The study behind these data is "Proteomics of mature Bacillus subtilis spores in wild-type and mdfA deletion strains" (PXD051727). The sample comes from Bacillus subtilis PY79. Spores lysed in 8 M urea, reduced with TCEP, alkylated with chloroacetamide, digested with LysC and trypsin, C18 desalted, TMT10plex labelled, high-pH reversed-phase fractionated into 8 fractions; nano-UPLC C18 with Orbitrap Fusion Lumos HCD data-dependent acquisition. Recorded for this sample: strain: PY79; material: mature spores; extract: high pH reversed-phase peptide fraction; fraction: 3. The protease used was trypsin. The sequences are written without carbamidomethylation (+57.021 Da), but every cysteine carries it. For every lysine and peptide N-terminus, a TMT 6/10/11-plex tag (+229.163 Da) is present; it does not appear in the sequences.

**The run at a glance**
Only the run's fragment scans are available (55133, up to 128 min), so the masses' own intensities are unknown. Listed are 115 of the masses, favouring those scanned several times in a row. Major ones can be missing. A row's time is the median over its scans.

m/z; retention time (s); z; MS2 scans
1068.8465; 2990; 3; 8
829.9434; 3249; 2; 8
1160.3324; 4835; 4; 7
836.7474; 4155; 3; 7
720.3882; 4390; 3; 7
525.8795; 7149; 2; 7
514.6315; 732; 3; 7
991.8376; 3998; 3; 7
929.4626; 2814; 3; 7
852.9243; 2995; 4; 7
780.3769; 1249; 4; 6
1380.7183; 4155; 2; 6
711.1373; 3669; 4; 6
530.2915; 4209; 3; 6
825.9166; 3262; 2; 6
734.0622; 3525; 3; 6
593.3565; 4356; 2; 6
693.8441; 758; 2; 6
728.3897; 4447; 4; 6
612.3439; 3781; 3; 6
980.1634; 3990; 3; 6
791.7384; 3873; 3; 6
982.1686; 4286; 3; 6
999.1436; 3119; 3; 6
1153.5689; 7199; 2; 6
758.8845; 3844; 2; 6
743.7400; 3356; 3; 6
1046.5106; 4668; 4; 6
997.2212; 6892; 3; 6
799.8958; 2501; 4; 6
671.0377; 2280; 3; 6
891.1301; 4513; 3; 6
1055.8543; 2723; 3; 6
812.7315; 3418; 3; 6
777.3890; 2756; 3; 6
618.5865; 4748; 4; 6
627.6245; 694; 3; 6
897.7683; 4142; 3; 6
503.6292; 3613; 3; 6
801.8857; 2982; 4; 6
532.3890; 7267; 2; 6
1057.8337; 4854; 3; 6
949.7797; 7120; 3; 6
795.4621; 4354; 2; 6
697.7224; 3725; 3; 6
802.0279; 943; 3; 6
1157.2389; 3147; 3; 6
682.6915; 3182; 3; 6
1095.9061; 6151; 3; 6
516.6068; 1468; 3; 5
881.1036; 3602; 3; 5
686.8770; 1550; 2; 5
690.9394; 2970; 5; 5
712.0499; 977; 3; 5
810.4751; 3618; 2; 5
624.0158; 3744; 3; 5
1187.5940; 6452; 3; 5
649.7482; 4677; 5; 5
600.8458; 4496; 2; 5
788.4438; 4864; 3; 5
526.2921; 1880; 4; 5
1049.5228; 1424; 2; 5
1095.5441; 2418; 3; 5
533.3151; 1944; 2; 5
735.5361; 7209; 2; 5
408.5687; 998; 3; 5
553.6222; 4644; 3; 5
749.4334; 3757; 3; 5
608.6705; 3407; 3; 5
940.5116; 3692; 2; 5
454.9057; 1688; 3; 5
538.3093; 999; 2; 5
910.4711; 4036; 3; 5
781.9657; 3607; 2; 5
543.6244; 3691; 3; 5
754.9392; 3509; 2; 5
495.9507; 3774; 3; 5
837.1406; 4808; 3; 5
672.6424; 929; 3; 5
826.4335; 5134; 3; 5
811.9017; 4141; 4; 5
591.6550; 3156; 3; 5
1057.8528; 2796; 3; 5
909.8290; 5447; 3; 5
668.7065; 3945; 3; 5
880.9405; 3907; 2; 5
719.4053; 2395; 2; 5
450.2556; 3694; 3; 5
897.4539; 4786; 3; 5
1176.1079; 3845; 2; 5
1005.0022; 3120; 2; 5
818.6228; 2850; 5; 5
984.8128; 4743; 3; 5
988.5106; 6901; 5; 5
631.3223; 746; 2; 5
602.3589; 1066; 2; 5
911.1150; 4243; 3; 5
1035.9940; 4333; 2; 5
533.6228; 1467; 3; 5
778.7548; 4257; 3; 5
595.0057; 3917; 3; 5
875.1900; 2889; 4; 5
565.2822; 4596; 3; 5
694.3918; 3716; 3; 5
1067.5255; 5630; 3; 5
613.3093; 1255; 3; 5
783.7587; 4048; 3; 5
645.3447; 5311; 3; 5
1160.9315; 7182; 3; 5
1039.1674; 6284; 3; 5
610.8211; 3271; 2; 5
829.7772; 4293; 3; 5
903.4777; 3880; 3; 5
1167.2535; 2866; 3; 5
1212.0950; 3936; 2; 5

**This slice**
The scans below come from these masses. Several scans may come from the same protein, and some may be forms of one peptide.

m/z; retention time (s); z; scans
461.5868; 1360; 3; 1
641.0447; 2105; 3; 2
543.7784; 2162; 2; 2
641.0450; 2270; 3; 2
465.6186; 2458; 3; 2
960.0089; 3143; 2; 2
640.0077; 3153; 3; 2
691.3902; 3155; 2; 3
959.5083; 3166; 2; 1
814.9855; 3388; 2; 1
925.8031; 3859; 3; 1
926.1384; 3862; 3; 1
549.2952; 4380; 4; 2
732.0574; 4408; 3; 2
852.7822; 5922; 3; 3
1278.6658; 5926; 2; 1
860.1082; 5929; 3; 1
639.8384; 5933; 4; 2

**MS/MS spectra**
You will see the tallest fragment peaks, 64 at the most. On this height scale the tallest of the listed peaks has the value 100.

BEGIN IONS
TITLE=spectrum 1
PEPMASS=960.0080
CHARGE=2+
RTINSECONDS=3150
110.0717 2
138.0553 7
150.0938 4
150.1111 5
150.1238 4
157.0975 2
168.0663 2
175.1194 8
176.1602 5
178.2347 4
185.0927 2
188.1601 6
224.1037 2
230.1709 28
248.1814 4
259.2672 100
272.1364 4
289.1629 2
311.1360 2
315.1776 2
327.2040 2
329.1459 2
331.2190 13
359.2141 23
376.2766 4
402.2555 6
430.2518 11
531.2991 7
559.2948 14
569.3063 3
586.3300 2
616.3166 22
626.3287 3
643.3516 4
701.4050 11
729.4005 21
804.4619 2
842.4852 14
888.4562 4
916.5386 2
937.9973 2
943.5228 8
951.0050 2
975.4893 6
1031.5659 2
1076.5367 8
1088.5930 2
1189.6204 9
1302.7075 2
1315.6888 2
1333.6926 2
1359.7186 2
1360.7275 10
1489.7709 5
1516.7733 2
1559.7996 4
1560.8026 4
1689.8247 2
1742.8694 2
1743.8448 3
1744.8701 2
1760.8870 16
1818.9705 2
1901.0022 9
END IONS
Best hit: EAEGLLTSGTSGPSINR at M+1 (very high, 99%)
Source protein: Probable 2-ketogluconate reductase (yvcT, O32264)
Explained peaks: internal PS-CO = 157.0975, y1 = 175.1194, internal PS = 185.0927, tag ion = 230.1709, y2-NH3 = 272.1364, y2 = 289.1629, internal SGPS = 329.1459, a1 = 331.2190, b1 = 359.2141, a2 = 402.2555, b2 = 430.2518, a3 = 531.2991, b3 = 559.2948, y5-NH3 = 569.3063, y5 = 586.3300, b4 = 616.3166, y6-NH3 = 626.3287, y6 = 643.3516, a5 = 701.4050, b5 = 729.4005, b6 = 842.4852, y9 = 888.4562, precursor-NH3++ = 951.0050, y10 = 975.4893, y11 = 1076.5367, y12 = 1189.6204, y13 = 1302.7075, y14 = 1359.7186, y14 M+1 = 1360.7275, b14 = 1516.7733, y16 = 1559.7996, y16 M+1 = 1560.8026

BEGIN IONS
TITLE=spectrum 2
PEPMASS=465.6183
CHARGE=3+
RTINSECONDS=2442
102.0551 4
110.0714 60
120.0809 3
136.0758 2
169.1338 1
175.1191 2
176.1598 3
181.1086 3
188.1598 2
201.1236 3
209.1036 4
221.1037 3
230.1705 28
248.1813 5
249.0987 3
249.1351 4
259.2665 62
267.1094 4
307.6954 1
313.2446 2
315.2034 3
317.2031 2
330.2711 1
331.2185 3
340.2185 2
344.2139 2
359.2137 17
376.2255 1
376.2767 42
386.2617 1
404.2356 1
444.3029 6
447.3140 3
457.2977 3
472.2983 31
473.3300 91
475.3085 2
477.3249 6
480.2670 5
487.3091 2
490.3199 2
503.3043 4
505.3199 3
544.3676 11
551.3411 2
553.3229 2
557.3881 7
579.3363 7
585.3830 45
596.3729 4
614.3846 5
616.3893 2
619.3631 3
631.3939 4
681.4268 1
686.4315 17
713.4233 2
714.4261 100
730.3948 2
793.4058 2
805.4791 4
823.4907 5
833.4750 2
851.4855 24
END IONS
Best hit: ELLEHAPK (very high, 99%)
Source protein: Probable 2-ketogluconate reductase (yvcT, O32264)
Explained peaks: Imm-E = 102.0551, Imm-H = 110.0714, internal HA-CO = 181.1086, internal HA = 209.1036, tag ion = 230.1705, internal EH-H2O = 249.0987, internal EH = 267.1094, a1 = 331.2185, b1 = 359.2137, y1 = 376.2767, a2 = 444.3029, b2 = 472.2983, y2 = 473.3300, y3 = 544.3676, a3 = 557.3881, b3 = 585.3830, y4 = 681.4268, a4 = 686.4315, b4 = 714.4261, a5 = 823.4907, b5-H2O = 833.4750, b5 = 851.4855

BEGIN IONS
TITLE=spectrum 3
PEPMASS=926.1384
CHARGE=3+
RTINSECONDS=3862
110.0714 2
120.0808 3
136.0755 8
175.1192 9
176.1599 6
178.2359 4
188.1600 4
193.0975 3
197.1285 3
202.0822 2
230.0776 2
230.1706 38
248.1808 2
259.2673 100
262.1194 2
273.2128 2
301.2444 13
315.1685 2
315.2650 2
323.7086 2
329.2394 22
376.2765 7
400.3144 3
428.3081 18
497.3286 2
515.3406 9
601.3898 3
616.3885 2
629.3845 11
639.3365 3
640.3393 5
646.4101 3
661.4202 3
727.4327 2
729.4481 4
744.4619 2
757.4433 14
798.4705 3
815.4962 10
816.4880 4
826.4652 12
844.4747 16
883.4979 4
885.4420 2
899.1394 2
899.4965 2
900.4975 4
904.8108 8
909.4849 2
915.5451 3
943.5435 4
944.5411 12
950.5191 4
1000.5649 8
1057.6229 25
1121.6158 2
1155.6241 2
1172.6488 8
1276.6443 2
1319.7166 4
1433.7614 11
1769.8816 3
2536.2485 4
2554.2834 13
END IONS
Best hit: VVSNQSVGYDNFDIEAM[+15.9949]KER at M+1 (high, 95%); alternatively VVSNQSVGYDN[+0.9840]FDIEAM[+15.9949]KER (very low, 5%)
The 1 Da shift has two readings: isotope or deamidation.
Source protein: Probable 2-ketogluconate reductase (yvcT, O32264)
Explained peaks, assuming the first: Imm-F = 120.0808, Imm-Y = 136.0755, y1 = 175.1192, tag ion = 230.1706, a1 = 301.2444, internal QSV = 315.1685, b1 = 329.2394, a2 = 400.3144, b2 = 428.3081, b3-H2O = 497.3286, b3 = 515.3406, a4 = 601.3898, b4 = 629.3845, y3 = 661.4202, a5 = 729.4481, y4-CH4SO = 744.4619, b5 = 757.4433, y5-CH4SO = 815.4962, b6-H2O = 826.4652, b6 = 844.4747, a7 = 915.5451, b7 = 943.5435, y6-CH4SO = 944.5411, b8 = 1000.5649, y7-CH4SO = 1057.6229, y7 = 1121.6158, y8-CH4SO = 1172.6488, y9-CH4SO = 1319.7166, y10-CH4SO = 1433.7614

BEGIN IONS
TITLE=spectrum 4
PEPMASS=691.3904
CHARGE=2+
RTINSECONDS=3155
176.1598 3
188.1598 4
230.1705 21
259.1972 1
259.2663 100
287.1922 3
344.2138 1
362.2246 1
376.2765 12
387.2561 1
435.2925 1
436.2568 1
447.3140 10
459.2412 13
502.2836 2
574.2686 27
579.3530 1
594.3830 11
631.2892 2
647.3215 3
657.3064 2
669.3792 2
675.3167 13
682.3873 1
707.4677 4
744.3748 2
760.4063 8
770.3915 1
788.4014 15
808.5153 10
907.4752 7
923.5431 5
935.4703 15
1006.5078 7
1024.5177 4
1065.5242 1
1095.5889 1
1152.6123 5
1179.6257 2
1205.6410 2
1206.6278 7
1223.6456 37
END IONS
Best hit: GGDDTLFAK (very high, 99%)
Source protein: Large ribosomal subunit protein bL27 (rpmA, P05657)
Explained peaks: tag ion = 230.1705, a1 = 259.1972, b1 = 287.1922, b2 = 344.2138, y1 = 376.2765, y2 = 447.3140, b3 = 459.2412, b4 = 574.2686, y3 = 594.3830, a5 = 647.3215, b5-H2O = 657.3064, b5 = 675.3167, precursor-H2O++ = 682.3873, y4 = 707.4677, a6 = 760.4063, b6-H2O = 770.3915, b6 = 788.4014, y5 = 808.5153, a7 = 907.4752, y6 = 923.5431, b7 = 935.4703, b8 = 1006.5078, y8 = 1095.5889

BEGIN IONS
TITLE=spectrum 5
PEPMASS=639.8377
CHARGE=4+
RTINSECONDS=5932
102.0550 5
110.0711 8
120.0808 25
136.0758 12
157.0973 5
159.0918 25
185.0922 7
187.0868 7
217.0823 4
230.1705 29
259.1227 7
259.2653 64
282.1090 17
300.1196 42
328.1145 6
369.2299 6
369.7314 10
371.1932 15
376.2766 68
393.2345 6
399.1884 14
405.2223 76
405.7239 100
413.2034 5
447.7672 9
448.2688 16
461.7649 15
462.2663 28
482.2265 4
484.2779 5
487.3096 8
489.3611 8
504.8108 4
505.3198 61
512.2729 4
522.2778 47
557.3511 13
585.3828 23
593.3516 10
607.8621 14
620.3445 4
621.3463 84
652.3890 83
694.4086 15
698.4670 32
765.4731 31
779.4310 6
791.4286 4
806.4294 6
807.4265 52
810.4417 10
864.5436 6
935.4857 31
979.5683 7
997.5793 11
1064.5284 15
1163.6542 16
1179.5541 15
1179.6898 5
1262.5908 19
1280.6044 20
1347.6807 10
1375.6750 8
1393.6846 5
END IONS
Best hit: YEVWQEDTLPSDVLFEK (very high, 99%)
Source protein: Probable 2-ketogluconate reductase (yvcT, O32264)
Explained peaks: Imm-E = 102.0550, Imm-F = 120.0808, Imm-Y = 136.0758, internal PS-CO = 157.0973, Imm-W = 159.0918, internal PS = 185.0922, internal DT = 217.0823, tag ion = 230.1705, internal PSD-H2O = 282.1090, internal PSD = 300.1196, y1 = 376.2766, b1 = 393.2345, internal PSDV = 399.1884, internal LPSD = 413.2034, y2-H2O = 487.3096, y2 = 505.3198, internal PSDVL = 512.2729, b2 = 522.2778, a3 = 593.3516, b3 = 621.3463, y3 = 652.3890, y4 = 765.4731, a4 = 779.4310, b4 = 807.4265, y5 = 864.5436, b5 = 935.4857, y6 = 979.5683, b6 = 1064.5284, y8 = 1163.6542, b7 = 1179.5541, b8-H2O = 1262.5908, b8 = 1280.6044, b9-H2O = 1375.6750, b9 = 1393.6846

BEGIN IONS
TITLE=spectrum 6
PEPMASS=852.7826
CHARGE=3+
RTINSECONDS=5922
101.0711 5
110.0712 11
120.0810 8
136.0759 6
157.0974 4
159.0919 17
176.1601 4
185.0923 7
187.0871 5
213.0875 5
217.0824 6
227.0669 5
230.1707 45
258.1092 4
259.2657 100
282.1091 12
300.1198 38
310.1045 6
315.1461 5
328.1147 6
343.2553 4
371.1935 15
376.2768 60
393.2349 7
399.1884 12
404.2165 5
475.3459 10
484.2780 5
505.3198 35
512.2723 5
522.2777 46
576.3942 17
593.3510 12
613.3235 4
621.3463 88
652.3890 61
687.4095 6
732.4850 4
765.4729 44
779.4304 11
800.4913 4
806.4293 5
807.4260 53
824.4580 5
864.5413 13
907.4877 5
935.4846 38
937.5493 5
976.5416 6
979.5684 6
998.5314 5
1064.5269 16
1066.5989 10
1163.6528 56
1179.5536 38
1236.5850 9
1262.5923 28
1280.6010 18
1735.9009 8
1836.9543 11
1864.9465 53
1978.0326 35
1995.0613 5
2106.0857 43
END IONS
Same neutral mass as scan 5, in a different charge state and at about the same time. Shared peaks include that scan's b8, y1, y2, y3, y4, y5, y6 and y8.
Best hit: YEVWQEDTLPSDVLFEK (very high, 99%)
Source protein: Probable 2-ketogluconate reductase (yvcT, O32264)
Explained peaks: Imm-Q = 101.0711, Imm-F = 120.0810, Imm-Y = 136.0759, internal PS-CO = 157.0974, Imm-W = 159.0919, internal PS = 185.0923, internal DT = 217.0824, tag ion = 230.1707, internal QE = 258.1092, internal PSD-H2O = 282.1091, internal PSD = 300.1198, internal WQ = 315.1461, y1 = 376.2768, b1 = 393.2349, internal PSDV = 399.1884, y2 = 505.3198, internal PSDVL = 512.2723, b2 = 522.2777, a3 = 593.3510, b3 = 621.3463, y3 = 652.3890, y4 = 765.4729, a4 = 779.4304, b4 = 807.4260, y5 = 864.5413, a5 = 907.4877, b5 = 935.4846, y6 = 979.5684, b6 = 1064.5269, y7 = 1066.5989, y8 = 1163.6528, b7 = 1179.5536, b8-H2O = 1262.5923, b8 = 1280.6010

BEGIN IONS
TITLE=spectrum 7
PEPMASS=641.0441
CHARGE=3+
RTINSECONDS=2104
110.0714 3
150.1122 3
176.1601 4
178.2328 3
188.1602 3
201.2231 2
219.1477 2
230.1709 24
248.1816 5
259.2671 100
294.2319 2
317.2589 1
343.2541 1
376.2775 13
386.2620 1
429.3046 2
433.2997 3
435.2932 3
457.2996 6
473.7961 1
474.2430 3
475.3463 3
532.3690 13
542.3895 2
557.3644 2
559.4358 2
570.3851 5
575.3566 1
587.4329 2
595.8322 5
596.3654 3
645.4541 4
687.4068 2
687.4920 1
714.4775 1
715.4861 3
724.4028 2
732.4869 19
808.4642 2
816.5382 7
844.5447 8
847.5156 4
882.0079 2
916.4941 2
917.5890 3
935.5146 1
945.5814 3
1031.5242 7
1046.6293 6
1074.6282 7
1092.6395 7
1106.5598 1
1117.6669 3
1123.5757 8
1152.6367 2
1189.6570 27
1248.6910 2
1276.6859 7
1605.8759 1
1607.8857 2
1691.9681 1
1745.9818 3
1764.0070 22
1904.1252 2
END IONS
Best hit: KQETEDSIGVK (very high, 99%)
Source protein: Probable 2-ketogluconate reductase (yvcT, O32264)
Explained peaks: tag ion = 230.1709, y1 = 376.2775, y2 = 475.3463, y3 = 532.3690, a1 = 559.4358, b1 = 587.4329, y4 = 645.4541, a2 = 687.4920, y5-H2O = 714.4775, b2 = 715.4861, y5 = 732.4869, a3 = 816.5382, y6 = 847.5156, a4 = 917.5890, b4 = 945.5814, a5 = 1046.6293, b5 = 1074.6282, b6 = 1189.6570, a7 = 1248.6910, b7 = 1276.6859

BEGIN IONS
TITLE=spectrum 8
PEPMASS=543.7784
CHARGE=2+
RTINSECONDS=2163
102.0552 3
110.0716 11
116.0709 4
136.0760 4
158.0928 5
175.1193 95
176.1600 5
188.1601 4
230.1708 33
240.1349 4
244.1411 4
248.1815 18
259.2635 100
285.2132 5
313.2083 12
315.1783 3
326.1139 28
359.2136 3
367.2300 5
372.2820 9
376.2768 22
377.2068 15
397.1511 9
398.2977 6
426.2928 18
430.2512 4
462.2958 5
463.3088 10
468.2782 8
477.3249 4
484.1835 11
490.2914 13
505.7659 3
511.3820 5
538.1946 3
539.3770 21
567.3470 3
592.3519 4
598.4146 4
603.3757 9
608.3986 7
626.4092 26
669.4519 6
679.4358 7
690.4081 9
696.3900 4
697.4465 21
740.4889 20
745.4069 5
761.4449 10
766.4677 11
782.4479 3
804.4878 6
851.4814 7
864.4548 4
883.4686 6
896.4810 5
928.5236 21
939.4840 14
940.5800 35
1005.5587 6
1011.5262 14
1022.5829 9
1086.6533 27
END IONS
Best hit: none found

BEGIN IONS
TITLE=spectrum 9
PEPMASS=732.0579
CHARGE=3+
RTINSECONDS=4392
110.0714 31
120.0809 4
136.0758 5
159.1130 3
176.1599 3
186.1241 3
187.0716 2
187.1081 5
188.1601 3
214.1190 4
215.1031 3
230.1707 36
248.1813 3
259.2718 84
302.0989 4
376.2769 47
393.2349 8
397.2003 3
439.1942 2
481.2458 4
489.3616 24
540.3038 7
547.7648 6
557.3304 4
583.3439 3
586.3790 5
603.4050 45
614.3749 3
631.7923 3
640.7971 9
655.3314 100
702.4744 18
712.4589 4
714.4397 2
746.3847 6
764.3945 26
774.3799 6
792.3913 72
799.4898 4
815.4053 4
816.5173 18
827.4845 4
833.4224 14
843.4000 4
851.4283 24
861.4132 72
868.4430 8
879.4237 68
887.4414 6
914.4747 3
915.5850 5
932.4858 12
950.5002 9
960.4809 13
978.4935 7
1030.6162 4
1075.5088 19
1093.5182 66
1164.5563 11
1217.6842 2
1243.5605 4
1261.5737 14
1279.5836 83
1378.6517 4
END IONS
Best hit: YFDHSVDADVNVNLK (very high, 99%)
Source protein: Ribosome hibernation promotion factor (yvyD, P28368)
Explained peaks: Imm-H = 110.0714, Imm-F = 120.0809, Imm-Y = 136.0758, internal SV-CO = 159.1130, internal VN-CO = 186.1241, internal DA = 187.0716, internal SV = 187.1081, internal VN = 214.1190, internal VD = 215.1031, tag ion = 230.1707, internal DAD = 302.0989, y1 = 376.2769, b1 = 393.2349, internal DHSV = 439.1942, y2 = 489.3616, b2 = 540.3038, y3-NH3 = 586.3790, y3 = 603.4050, b3 = 655.3314, y4 = 702.4744, a4 = 764.3945, b4-H2O = 774.3799, b4 = 792.3913, y5-NH3 = 799.4898, y5 = 816.5173, a5 = 851.4283, b5-H2O = 861.4132, b5 = 879.4237, y6 = 915.5850, a6 = 950.5002, b6-H2O = 960.4809, b6 = 978.4935, y7 = 1030.6162, b7-H2O = 1075.5088, b7 = 1093.5182, b8 = 1164.5563, b9-H2O = 1261.5737, b9 = 1279.5836, b10 = 1378.6517

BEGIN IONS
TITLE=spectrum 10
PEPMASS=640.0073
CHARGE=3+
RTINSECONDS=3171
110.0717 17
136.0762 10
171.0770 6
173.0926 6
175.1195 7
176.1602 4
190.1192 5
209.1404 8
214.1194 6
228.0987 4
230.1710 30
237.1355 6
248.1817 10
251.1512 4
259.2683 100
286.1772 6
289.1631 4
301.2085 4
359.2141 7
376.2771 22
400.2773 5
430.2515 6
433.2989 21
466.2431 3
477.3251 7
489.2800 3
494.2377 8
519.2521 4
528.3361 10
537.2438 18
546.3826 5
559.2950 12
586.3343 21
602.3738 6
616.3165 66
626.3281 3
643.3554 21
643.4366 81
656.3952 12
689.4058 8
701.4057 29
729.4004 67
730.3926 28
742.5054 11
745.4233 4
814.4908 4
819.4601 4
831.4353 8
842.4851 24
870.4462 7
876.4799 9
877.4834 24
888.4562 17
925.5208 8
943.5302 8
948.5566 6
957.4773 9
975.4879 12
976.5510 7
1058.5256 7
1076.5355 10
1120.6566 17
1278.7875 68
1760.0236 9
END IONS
Best hit: EAEGLLTSGTSGPSINR (very high, 99%)
Source protein: Probable 2-ketogluconate reductase (yvcT, O32264)
Explained peaks: y1 = 175.1195, tag ion = 230.1710, y2 = 289.1631, b1 = 359.2141, b2 = 430.2515, y4 = 489.2800, b3 = 559.2950, y5 = 586.3343, b4 = 616.3165, y6-NH3 = 626.3281, y6 = 643.3554, a5 = 701.4057, b5 = 729.4004, y7 = 730.3926, a6 = 814.4908, y8 = 831.4353, b6 = 842.4851, y9-H2O = 870.4462, y9 = 888.4562, b7-H2O = 925.5208, b7 = 943.5302, y10-H2O = 957.4773, y10 = 975.4879, y11-H2O = 1058.5256, y11 = 1076.5355

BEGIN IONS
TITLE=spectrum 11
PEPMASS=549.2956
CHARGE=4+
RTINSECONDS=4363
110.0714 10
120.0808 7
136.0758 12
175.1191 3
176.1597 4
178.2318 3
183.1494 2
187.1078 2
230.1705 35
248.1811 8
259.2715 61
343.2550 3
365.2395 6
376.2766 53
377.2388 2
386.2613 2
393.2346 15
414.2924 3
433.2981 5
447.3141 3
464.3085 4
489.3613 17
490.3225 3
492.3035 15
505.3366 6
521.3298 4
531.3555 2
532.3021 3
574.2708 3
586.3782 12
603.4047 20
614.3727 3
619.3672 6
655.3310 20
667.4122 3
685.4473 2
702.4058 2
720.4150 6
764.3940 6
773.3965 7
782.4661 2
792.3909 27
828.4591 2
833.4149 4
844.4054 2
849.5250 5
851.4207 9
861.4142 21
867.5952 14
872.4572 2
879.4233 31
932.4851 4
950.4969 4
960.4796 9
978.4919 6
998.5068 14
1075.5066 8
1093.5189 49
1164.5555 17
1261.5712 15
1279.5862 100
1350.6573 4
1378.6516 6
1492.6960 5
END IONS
The same neutral mass as scan 9, at another charge and at about the same time. Shared peaks include scan 9's b6, b7, b8, b9, b10, y1, y2 and y3.
Best hit: YFDHSVDADVNVNLK (very high, 99%)
Source protein: Ribosome hibernation promotion factor (yvyD, P28368)
Explained peaks: Imm-H = 110.0714, Imm-F = 120.0808, Imm-Y = 136.0758, internal SV = 187.1078, tag ion = 230.1705, a1 = 365.2395, y1 = 376.2766, b1 = 393.2346, y2 = 489.3613, y3-NH3 = 586.3782, y3 = 603.4047, b3 = 655.3310, y4-NH3 = 685.4473, a4 = 764.3940, b4 = 792.3909, b13-H2O++ = 844.4054, b5-H2O = 861.4142, b5 = 879.4233, a6 = 950.4969, b6-H2O = 960.4796, b6 = 978.4919, b7-H2O = 1075.5066, b7 = 1093.5189, b8 = 1164.5555, b9-H2O = 1261.5712, b9 = 1279.5862, a10 = 1350.6573, b10 = 1378.6516, b11 = 1492.6960

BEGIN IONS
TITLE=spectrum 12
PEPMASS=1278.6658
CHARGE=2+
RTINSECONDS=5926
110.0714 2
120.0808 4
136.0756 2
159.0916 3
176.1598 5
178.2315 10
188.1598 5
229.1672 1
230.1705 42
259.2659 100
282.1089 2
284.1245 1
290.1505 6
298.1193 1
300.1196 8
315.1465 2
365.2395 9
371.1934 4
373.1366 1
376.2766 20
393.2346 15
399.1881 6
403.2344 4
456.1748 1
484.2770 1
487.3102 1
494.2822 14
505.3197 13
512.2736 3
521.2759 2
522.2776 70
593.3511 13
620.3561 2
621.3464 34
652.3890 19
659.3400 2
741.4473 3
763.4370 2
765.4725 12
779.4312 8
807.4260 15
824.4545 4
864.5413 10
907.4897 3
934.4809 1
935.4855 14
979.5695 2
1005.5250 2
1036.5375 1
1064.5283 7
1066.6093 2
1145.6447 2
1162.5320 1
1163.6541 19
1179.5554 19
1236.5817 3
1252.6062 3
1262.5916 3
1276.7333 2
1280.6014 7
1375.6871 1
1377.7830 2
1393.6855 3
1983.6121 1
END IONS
Same neutral mass as scan 5, in a different charge state and at about the same time. The peaks in common include that scan's b9, y1, y2, y3, y4, y5, y6 and y8.
Best hit: YEVWQEDTLPSDVLFEK (very high, 99%)
Source protein: Probable 2-ketogluconate reductase (yvcT, O32264)
Explained peaks: Imm-F = 120.0808, Imm-Y = 136.0756, Imm-W = 159.0916, tag ion = 230.1705, internal PSD-H2O = 282.1089, internal PSD = 300.1196, internal WQ = 315.1465, a1 = 365.2395, internal QED = 373.1366, y1 = 376.2766, b1 = 393.2346, internal PSDV = 399.1881, y2-H2O = 487.3102, a2 = 494.2822, y2 = 505.3197, internal PSDVL = 512.2736, b2 = 522.2776, a3 = 593.3511, b3 = 621.3464, y3 = 652.3890, internal PSDVLF = 659.3400, y4 = 765.4725, a4 = 779.4312, b4 = 807.4260, y5 = 864.5413, a5 = 907.4897, b5 = 935.4855, y6 = 979.5695, a6 = 1036.5375, b6 = 1064.5283, y7 = 1066.6093, y8-H2O = 1145.6447, b7-NH3 = 1162.5320, y8 = 1163.6541, b7 = 1179.5554, a8 = 1252.6062, b8-H2O = 1262.5916, y9 = 1276.7333, b8 = 1280.6014, b9-H2O = 1375.6871, y10 = 1377.7830, b9 = 1393.6855

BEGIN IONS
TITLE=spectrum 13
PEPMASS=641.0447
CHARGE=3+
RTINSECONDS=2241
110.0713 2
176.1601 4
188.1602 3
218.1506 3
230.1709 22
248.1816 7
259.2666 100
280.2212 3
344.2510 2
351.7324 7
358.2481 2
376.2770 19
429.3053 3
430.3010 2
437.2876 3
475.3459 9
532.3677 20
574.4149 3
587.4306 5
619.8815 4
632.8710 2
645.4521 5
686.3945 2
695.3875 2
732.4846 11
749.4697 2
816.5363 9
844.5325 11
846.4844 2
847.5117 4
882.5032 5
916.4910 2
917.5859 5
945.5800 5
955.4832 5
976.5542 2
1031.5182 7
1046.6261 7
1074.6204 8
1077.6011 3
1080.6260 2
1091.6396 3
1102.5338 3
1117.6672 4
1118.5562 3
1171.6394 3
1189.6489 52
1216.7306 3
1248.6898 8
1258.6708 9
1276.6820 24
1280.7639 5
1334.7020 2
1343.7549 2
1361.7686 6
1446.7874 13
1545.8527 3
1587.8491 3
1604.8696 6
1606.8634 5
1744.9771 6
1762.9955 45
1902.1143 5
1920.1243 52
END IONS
Same precursor as scan 7, but 2 min later. Recurring here: that scan's b6, b7, y1, y2, y3, y4, y5 and y6.
Best hit: KQETEDSIGVK (very high, 99%)
Source protein: Probable 2-ketogluconate reductase (yvcT, O32264)
Explained peaks: tag ion = 230.1709, b2++ = 358.2481, y1 = 376.2770, y2 = 475.3459, y3 = 532.3677, b1 = 587.4306, y4 = 645.4521, b8++ = 695.3875, y5 = 732.4846, a3 = 816.5363, b3 = 844.5325, y6 = 847.5117, a4 = 917.5859, b4 = 945.5800, y7 = 976.5542, a5 = 1046.6261, b5 = 1074.6204, y8 = 1077.6011, b6-H2O = 1171.6394, b6 = 1189.6489, a7 = 1248.6898, b7-H2O = 1258.6708, b7 = 1276.6820, y10 = 1334.7020, b9 = 1446.7874, b10 = 1545.8527

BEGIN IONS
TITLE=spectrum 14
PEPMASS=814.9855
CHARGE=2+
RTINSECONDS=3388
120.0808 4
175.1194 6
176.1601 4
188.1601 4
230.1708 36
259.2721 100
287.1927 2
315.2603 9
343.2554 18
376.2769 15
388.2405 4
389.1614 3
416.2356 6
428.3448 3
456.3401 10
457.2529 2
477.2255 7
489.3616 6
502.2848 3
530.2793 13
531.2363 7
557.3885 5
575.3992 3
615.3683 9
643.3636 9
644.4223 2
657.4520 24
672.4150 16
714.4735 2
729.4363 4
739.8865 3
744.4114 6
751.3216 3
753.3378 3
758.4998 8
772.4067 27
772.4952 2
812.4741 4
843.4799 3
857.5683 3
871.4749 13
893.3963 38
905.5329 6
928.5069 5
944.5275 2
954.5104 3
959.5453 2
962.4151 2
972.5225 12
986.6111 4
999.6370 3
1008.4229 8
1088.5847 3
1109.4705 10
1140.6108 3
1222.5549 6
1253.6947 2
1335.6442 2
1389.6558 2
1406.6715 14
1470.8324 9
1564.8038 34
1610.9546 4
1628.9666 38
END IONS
Best hit: GENIEVTPALK (very high, 99%)
Source protein: Ribosome hibernation promotion factor (yvyD, P28368)
Explained peaks: tag ion = 230.1708, b1 = 287.1927, y1 = 376.2769, a2 = 388.2405, b2 = 416.2356, y2 = 489.3616, a3 = 502.2848, b3 = 530.2793, a4 = 615.3683, b4 = 643.3636, y4 = 657.4520, a5 = 744.4114, y5 = 758.4998, b5 = 772.4067, a6 = 843.4799, y6 = 857.5683, b6 = 871.4749, a7 = 944.5275, b7-H2O = 954.5104, b7 = 972.5225, y7 = 986.6111, b9 = 1140.6108, b10 = 1253.6947, precursor = 1628.9666
Probably mixed in: LITDGM[+15.9949]FEACAR [z=2] - y1 = 175.1194, b2 = 456.3401, y4 = 477.2255, b3 = 557.3885, b4 = 672.4150, b5 = 729.4363, y6 = 753.3378

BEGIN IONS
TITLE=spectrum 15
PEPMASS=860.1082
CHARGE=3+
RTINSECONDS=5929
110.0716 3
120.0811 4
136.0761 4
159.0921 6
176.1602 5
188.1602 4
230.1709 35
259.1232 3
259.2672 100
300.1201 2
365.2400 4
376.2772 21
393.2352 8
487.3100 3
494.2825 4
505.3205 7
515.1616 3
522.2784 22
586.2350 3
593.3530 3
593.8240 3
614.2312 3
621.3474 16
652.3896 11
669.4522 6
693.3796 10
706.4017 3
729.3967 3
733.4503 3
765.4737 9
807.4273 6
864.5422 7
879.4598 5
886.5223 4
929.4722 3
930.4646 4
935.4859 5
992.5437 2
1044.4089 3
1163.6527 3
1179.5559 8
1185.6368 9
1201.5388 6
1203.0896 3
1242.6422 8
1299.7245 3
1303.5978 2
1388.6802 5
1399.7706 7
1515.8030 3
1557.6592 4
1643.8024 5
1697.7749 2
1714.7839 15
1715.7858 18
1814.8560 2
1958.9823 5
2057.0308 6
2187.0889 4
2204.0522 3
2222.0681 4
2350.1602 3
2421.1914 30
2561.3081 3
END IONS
Relative to scan 6, the neutral mass is about 21.98 Da heavier. Recurring here: that scan's b4, b5, b7, y1, y2, y3, y4 and y5. Moved by the same mass: that scan's y8 to 1185.6368.
Best hit: YEVWQEDTLPSDVLFEK with a sodium ion in place of a proton (+21.982 Da) (unlocalised) (high, 90%)
Source protein: Probable 2-ketogluconate reductase (yvcT, O32264)
Explained peaks: Imm-F = 120.0811, Imm-Y = 136.0761, Imm-W = 159.0921, tag ion = 230.1709, a1 = 365.2400, y1 = 376.2772, b1 = 393.2352, y2-H2O = 487.3100, a2 = 494.2825, y2 = 505.3205, b2 = 522.2784, a3 = 593.3530, b3 = 621.3474, y3 = 652.3896, y4 = 765.4737, b4 = 807.4273, y5 = 864.5422, b5 = 935.4859, b7 = 1179.5559, y8 = 1185.6368, y10 = 1399.7706, b12 = 1714.7839, b12 M+1 = 1715.7858, y15 = 2057.0308

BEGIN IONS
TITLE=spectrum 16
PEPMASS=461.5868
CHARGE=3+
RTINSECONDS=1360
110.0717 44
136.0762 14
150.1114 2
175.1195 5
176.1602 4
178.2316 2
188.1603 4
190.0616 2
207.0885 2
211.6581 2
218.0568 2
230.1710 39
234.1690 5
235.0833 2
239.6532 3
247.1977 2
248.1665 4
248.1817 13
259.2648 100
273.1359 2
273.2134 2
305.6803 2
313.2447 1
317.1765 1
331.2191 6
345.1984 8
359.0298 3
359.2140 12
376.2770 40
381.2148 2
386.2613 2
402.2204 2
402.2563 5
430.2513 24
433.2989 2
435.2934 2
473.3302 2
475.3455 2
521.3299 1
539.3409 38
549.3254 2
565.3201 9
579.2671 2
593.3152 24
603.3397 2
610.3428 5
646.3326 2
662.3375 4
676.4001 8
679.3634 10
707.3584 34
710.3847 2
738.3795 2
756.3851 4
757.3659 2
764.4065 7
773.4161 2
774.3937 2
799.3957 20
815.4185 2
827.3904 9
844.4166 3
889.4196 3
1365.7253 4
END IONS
Best hit: EAYNHYK (very high, 99%)
Source protein: Catalase-2 (katE, P42234)
Explained peaks: Imm-H = 110.0717, Imm-Y = 136.0762, tag ion = 230.1710, a1 = 331.2191, b1 = 359.2140, y1 = 376.2770, a2 = 402.2563, b2 = 430.2513, y2-H2O = 521.3299, y2 = 539.3409, a3 = 565.3201, b3 = 593.3152, y3 = 676.4001, a4 = 679.3634, b4 = 707.3584, y4-NH3 = 773.4161, b5-NH3 = 827.3904, b5 = 844.4166

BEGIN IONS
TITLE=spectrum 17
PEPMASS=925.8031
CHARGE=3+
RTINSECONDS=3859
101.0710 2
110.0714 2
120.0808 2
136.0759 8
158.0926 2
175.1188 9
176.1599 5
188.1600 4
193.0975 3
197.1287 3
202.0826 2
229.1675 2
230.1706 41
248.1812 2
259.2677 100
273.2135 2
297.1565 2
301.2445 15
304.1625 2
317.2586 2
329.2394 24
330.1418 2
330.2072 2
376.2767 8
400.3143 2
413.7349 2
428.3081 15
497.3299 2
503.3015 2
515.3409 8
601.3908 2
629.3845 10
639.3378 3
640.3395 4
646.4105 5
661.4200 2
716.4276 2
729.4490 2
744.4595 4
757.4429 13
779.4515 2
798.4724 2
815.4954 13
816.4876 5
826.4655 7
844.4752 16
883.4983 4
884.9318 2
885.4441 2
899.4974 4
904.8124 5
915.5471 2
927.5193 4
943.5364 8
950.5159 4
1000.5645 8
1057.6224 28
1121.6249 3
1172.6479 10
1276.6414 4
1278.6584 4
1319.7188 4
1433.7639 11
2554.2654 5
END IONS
Best hit: VVSNQSVGYDNFDIEAM[+15.9949]KER (very high, 99%)
Source protein: Probable 2-ketogluconate reductase (yvcT, O32264)
Explained peaks: Imm-Q = 101.0710, Imm-F = 120.0808, Imm-Y = 136.0759, y1-NH3 = 158.0926, y1 = 175.1188, tag ion = 230.1706, a1 = 301.2445, y2 = 304.1625, b1 = 329.2394, internal SNQ = 330.1418, a2 = 400.3143, b2 = 428.3081, b3-H2O = 497.3299, b3 = 515.3409, a4 = 601.3908, b4 = 629.3845, y3 = 661.4200, a5 = 729.4490, y4-CH4SO = 744.4595, b5 = 757.4429, y5-CH4SO = 815.4954, b6-H2O = 826.4655, b6 = 844.4752, a7 = 915.5471, b7 = 943.5364, b8 = 1000.5645, y7-CH4SO = 1057.6224, y7 = 1121.6249, y8-CH4SO = 1172.6479, b10 = 1278.6584, y9-CH4SO = 1319.7188, y10-CH4SO = 1433.7639

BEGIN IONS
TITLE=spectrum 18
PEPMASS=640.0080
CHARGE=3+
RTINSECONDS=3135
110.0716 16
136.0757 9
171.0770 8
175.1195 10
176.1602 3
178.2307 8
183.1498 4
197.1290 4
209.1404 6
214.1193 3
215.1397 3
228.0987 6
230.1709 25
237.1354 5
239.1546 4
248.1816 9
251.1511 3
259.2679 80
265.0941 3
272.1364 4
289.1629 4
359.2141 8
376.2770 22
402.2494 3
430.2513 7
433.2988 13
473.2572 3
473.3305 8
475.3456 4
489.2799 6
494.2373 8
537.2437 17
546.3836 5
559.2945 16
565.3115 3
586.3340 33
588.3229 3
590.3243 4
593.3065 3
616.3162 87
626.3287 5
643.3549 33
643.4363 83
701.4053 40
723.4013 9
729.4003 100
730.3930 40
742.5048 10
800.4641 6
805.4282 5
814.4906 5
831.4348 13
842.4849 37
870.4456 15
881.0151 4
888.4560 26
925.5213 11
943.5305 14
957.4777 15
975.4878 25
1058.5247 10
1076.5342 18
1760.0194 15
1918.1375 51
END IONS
Same precursor as scan 10. The peaks in common include that scan's y4, y5, y6, y7, y8, y9, y10 and y11.
Best hit: EAEGLLTSGTSGPSINR (very high, 99%)
Source protein: Probable 2-ketogluconate reductase (yvcT, O32264)
Explained peaks: y1 = 175.1195, internal LT-H2O = 197.1290, internal LT = 215.1397, tag ion = 230.1709, y2-NH3 = 272.1364, y2 = 289.1629, b1 = 359.2141, y3 = 402.2494, b2 = 430.2513, y4 = 489.2799, b3 = 559.2945, y5 = 586.3340, a4 = 588.3229, b4 = 616.3162, y6-NH3 = 626.3287, y6 = 643.3549, a5 = 701.4053, b5 = 729.4003, y7 = 730.3930, a6 = 814.4906, y8 = 831.4348, b6 = 842.4849, y9-H2O = 870.4456, y9 = 888.4560, b7-H2O = 925.5213, b7 = 943.5305, y10-H2O = 957.4777, y10 = 975.4878, y11-H2O = 1058.5247, y11 = 1076.5342

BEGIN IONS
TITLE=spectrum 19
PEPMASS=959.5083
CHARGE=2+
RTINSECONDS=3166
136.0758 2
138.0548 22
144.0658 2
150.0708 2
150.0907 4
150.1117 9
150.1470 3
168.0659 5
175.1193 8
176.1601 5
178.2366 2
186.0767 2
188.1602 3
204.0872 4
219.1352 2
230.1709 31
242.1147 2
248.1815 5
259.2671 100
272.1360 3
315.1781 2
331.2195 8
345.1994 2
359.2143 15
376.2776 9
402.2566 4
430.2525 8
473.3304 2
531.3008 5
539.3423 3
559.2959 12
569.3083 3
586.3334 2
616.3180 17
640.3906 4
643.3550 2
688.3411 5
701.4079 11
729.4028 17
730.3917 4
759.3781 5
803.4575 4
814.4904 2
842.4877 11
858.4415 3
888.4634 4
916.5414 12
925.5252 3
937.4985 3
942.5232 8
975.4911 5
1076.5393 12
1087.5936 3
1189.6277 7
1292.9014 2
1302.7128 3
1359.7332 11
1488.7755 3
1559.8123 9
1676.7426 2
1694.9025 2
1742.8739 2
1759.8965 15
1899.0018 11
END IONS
Same neutral mass as scan 18, in a different charge state. Recurring here: scan 18's b6, y1, y5, y6, y7, y9, y10 and y11.
Best hit: EAEGLLTSGTSGPSINR (very high, 99%)
Source protein: Probable 2-ketogluconate reductase (yvcT, O32264)
Explained peaks: y1 = 175.1193, tag ion = 230.1709, internal SGP = 242.1147, y2-NH3 = 272.1360, a1 = 331.2195, b1 = 359.2143, a2 = 402.2566, b2 = 430.2525, a3 = 531.3008, b3 = 559.2959, y5-NH3 = 569.3083, y5 = 586.3334, b4 = 616.3180, y6 = 643.3550, a5 = 701.4079, b5 = 729.4028, y7 = 730.3917, a6 = 814.4904, b6 = 842.4877, y9 = 888.4634, b7-H2O = 925.5252, y10 = 975.4911, y11 = 1076.5393, b9 = 1087.5936, y12 = 1189.6277, y13 = 1302.7128, y14 = 1359.7332, y15 = 1488.7755, y16 = 1559.8123

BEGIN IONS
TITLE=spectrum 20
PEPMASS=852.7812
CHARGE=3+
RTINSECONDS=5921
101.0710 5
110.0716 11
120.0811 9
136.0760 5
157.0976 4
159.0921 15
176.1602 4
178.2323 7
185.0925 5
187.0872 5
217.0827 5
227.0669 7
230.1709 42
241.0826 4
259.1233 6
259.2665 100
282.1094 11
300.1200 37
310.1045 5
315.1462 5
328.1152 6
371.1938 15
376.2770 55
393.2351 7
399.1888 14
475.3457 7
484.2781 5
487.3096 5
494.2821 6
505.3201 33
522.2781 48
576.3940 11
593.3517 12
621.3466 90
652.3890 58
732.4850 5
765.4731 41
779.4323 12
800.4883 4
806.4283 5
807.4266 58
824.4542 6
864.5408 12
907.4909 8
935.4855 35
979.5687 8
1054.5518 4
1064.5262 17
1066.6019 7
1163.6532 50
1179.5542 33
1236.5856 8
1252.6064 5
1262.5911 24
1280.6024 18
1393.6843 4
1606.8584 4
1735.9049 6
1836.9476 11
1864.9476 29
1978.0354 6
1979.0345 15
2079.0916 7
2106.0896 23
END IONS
The same neutral mass as scan 5, in a different charge state and at about the same time. Shared peaks include that scan's b9, y1, y2, y3, y4, y5, y6 and y8.
Best hit: YEVWQEDTLPSDVLFEK (very high, 99%)
Source protein: Probable 2-ketogluconate reductase (yvcT, O32264)
Explained peaks: Imm-Q = 101.0710, Imm-F = 120.0811, Imm-Y = 136.0760, internal PS-CO = 157.0976, Imm-W = 159.0921, internal PS = 185.0925, internal DT = 217.0827, tag ion = 230.1709, internal PSD-H2O = 282.1094, internal PSD = 300.1200, internal WQ = 315.1462, y1 = 376.2770, b1 = 393.2351, internal PSDV = 399.1888, y2-H2O = 487.3096, a2 = 494.2821, y2 = 505.3201, b2 = 522.2781, a3 = 593.3517, b3 = 621.3466, y3 = 652.3890, y4 = 765.4731, a4 = 779.4323, b4 = 807.4266, y5 = 864.5408, a5 = 907.4909, b5 = 935.4855, y6 = 979.5687, b6 = 1064.5262, y7 = 1066.6019, y8 = 1163.6532, b7 = 1179.5542, a8 = 1252.6064, b8-H2O = 1262.5911, b8 = 1280.6024, b9 = 1393.6843

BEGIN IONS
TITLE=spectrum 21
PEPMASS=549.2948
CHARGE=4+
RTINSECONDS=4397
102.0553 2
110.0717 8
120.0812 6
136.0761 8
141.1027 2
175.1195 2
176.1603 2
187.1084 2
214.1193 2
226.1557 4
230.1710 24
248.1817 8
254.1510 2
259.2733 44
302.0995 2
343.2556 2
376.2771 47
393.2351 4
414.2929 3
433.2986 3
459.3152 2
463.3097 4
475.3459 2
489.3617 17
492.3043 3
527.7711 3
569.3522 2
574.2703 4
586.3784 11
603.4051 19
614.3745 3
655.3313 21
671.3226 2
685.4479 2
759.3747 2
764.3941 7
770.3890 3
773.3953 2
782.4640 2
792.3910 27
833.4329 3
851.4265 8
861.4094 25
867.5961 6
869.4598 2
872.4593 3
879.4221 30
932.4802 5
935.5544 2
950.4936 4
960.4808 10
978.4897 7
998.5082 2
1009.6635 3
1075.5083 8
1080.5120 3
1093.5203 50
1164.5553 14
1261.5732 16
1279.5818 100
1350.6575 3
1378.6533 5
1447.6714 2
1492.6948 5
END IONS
The same neutral mass as scan 9, at another charge and at about the same time. Recurring here: that scan's b6, b7, b8, b9, b10, y1, y2 and y3.
Best hit: YFDHSVDADVNVNLK (very high, 99%)
Source protein: Ribosome hibernation promotion factor (yvyD, P28368)
Explained peaks: Imm-H = 110.0717, Imm-F = 120.0812, Imm-Y = 136.0761, internal SV = 187.1084, internal VN = 214.1193, tag ion = 230.1710, internal DAD = 302.0995, y1 = 376.2771, b1 = 393.2351, y2 = 489.3617, y3-NH3 = 586.3784, y3 = 603.4051, b3 = 655.3313, y4-NH3 = 685.4479, a4 = 764.3941, b4 = 792.3910, a5 = 851.4265, b5-H2O = 861.4094, b5 = 879.4221, a6 = 950.4936, b6-H2O = 960.4808, b6 = 978.4897, b7-H2O = 1075.5083, b7 = 1093.5203, b8 = 1164.5553, b9-H2O = 1261.5732, b9 = 1279.5818, a10 = 1350.6575, b10 = 1378.6533, b11 = 1492.6948

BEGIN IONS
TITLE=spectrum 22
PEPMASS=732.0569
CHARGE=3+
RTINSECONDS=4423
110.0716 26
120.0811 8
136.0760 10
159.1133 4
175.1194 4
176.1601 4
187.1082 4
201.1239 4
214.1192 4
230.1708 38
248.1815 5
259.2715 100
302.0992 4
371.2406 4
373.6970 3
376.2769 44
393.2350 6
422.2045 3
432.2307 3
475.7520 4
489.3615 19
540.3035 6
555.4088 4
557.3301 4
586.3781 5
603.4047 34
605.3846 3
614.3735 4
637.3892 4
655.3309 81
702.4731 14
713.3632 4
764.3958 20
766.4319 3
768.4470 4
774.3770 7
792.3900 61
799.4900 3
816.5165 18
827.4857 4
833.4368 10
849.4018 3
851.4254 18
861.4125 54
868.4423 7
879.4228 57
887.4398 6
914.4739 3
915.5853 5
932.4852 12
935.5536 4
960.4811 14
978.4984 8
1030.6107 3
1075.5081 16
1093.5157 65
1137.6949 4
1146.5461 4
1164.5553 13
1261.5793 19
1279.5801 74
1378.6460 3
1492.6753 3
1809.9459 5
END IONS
The same neutral mass as scan 21, at another charge and at about the same time. Shared peaks include that scan's b6, b7, b8, b9, b10, y1, y2 and y3.
Best hit: YFDHSVDADVNVNLK (very high, 99%)
Source protein: Ribosome hibernation promotion factor (yvyD, P28368)
Explained peaks: Imm-H = 110.0716, Imm-F = 120.0811, Imm-Y = 136.0760, internal SV-CO = 159.1133, internal SV = 187.1082, internal VN = 214.1192, tag ion = 230.1708, internal DAD = 302.0992, y1 = 376.2769, b1 = 393.2350, y2 = 489.3615, b2 = 540.3035, y3-NH3 = 586.3781, y3 = 603.4047, b3 = 655.3309, y4 = 702.4731, a4 = 764.3958, b4-H2O = 774.3770, b4 = 792.3900, y5-NH3 = 799.4900, y5 = 816.5165, a5 = 851.4254, b5-H2O = 861.4125, b5 = 879.4228, y6 = 915.5853, b6-H2O = 960.4811, b6 = 978.4984, y7 = 1030.6107, b7-H2O = 1075.5081, b7 = 1093.5157, b8-H2O = 1146.5461, b8 = 1164.5553, b9-H2O = 1261.5793, b9 = 1279.5801, b10 = 1378.6460

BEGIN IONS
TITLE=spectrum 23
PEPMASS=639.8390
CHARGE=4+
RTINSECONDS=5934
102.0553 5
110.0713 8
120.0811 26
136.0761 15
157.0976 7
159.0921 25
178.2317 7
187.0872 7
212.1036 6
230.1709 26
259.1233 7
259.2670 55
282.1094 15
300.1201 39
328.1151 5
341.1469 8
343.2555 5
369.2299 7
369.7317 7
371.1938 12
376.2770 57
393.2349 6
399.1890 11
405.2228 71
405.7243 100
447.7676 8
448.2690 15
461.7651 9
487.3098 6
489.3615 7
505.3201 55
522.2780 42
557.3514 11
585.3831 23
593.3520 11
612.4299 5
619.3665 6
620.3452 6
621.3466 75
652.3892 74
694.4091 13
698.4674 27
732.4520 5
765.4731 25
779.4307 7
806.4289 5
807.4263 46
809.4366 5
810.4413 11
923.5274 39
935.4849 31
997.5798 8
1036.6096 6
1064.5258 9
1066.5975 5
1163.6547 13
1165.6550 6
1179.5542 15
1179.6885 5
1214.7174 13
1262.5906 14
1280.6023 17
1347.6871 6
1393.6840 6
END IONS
Same neutral mass as scan 6, at another charge and at about the same time. Shared peaks include scan 6's b7, b8, y1, y2, y3, y4, y7 and y8.
Best hit: YEVWQEDTLPSDVLFEK (very high, 99%)
Source protein: Probable 2-ketogluconate reductase (yvcT, O32264)
Explained peaks: Imm-E = 102.0553, Imm-F = 120.0811, Imm-Y = 136.0761, Imm-W = 159.0921, tag ion = 230.1709, internal PSD-H2O = 282.1094, internal PSD = 300.1201, y1 = 376.2770, b1 = 393.2349, internal PSDV = 399.1890, y2-H2O = 487.3098, y2 = 505.3201, b2 = 522.2780, a3 = 593.3520, b3 = 621.3466, y3 = 652.3892, y4 = 765.4731, a4 = 779.4307, b4 = 807.4263, b5 = 935.4849, b6 = 1064.5258, y7 = 1066.5975, y8 = 1163.6547, b7 = 1179.5542, b8-H2O = 1262.5906, b8 = 1280.6023, b9 = 1393.6840

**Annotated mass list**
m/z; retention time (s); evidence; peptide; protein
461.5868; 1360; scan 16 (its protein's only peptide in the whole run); EAYNHYK; katE (rests on one peptide)
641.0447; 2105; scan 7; KQETEDSIGVK; yvcT
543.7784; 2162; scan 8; not assigned; -
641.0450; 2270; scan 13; KQETEDSIGVK; yvcT
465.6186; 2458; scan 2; ELLEHAPK; yvcT
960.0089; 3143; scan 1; EAEGLLTSGTSGPSINR at M+1; yvcT
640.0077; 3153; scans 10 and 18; EAEGLLTSGTSGPSINR; yvcT
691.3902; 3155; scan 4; GGDDTLFAK; rpmA
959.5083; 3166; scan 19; EAEGLLTSGTSGPSINR; yvcT
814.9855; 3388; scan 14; GENIEVTPALK; yvyD
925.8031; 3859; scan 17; VVSNQSVGYDNFDIEAM[+15.9949]KER; yvcT
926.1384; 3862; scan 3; VVSNQSVGYDNFDIEAM[+15.9949]KER at M+1; yvcT
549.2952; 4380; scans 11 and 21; YFDHSVDADVNVNLK; yvyD
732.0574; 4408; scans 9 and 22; YFDHSVDADVNVNLK; yvyD
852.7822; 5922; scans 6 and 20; YEVWQEDTLPSDVLFEK; yvcT
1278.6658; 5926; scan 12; YEVWQEDTLPSDVLFEK; yvcT
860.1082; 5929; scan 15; YEVWQEDTLPSDVLFEK plus a sodium ion in place of a proton (+21.982 Da), site not determined; yvcT
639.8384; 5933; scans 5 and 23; YEVWQEDTLPSDVLFEK; yvcT

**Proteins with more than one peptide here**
- Scans 1, 2, 3, 5, 6, 7, 10, 12, 13, 15, 17, 18, 19, 20 and 23: 5 peptides of Probable 2-ketogluconate reductase (yvcT, O32264). These scans cover residues 26-42, 45-69, 72-91 and 183-193 of its 325 residues.
- Scans 9, 11, 14, 21 and 22: 2 peptides of Ribosome hibernation promotion factor (yvyD, P28368). These scans cover residues 7-17 and 30-44 of its 189 residues.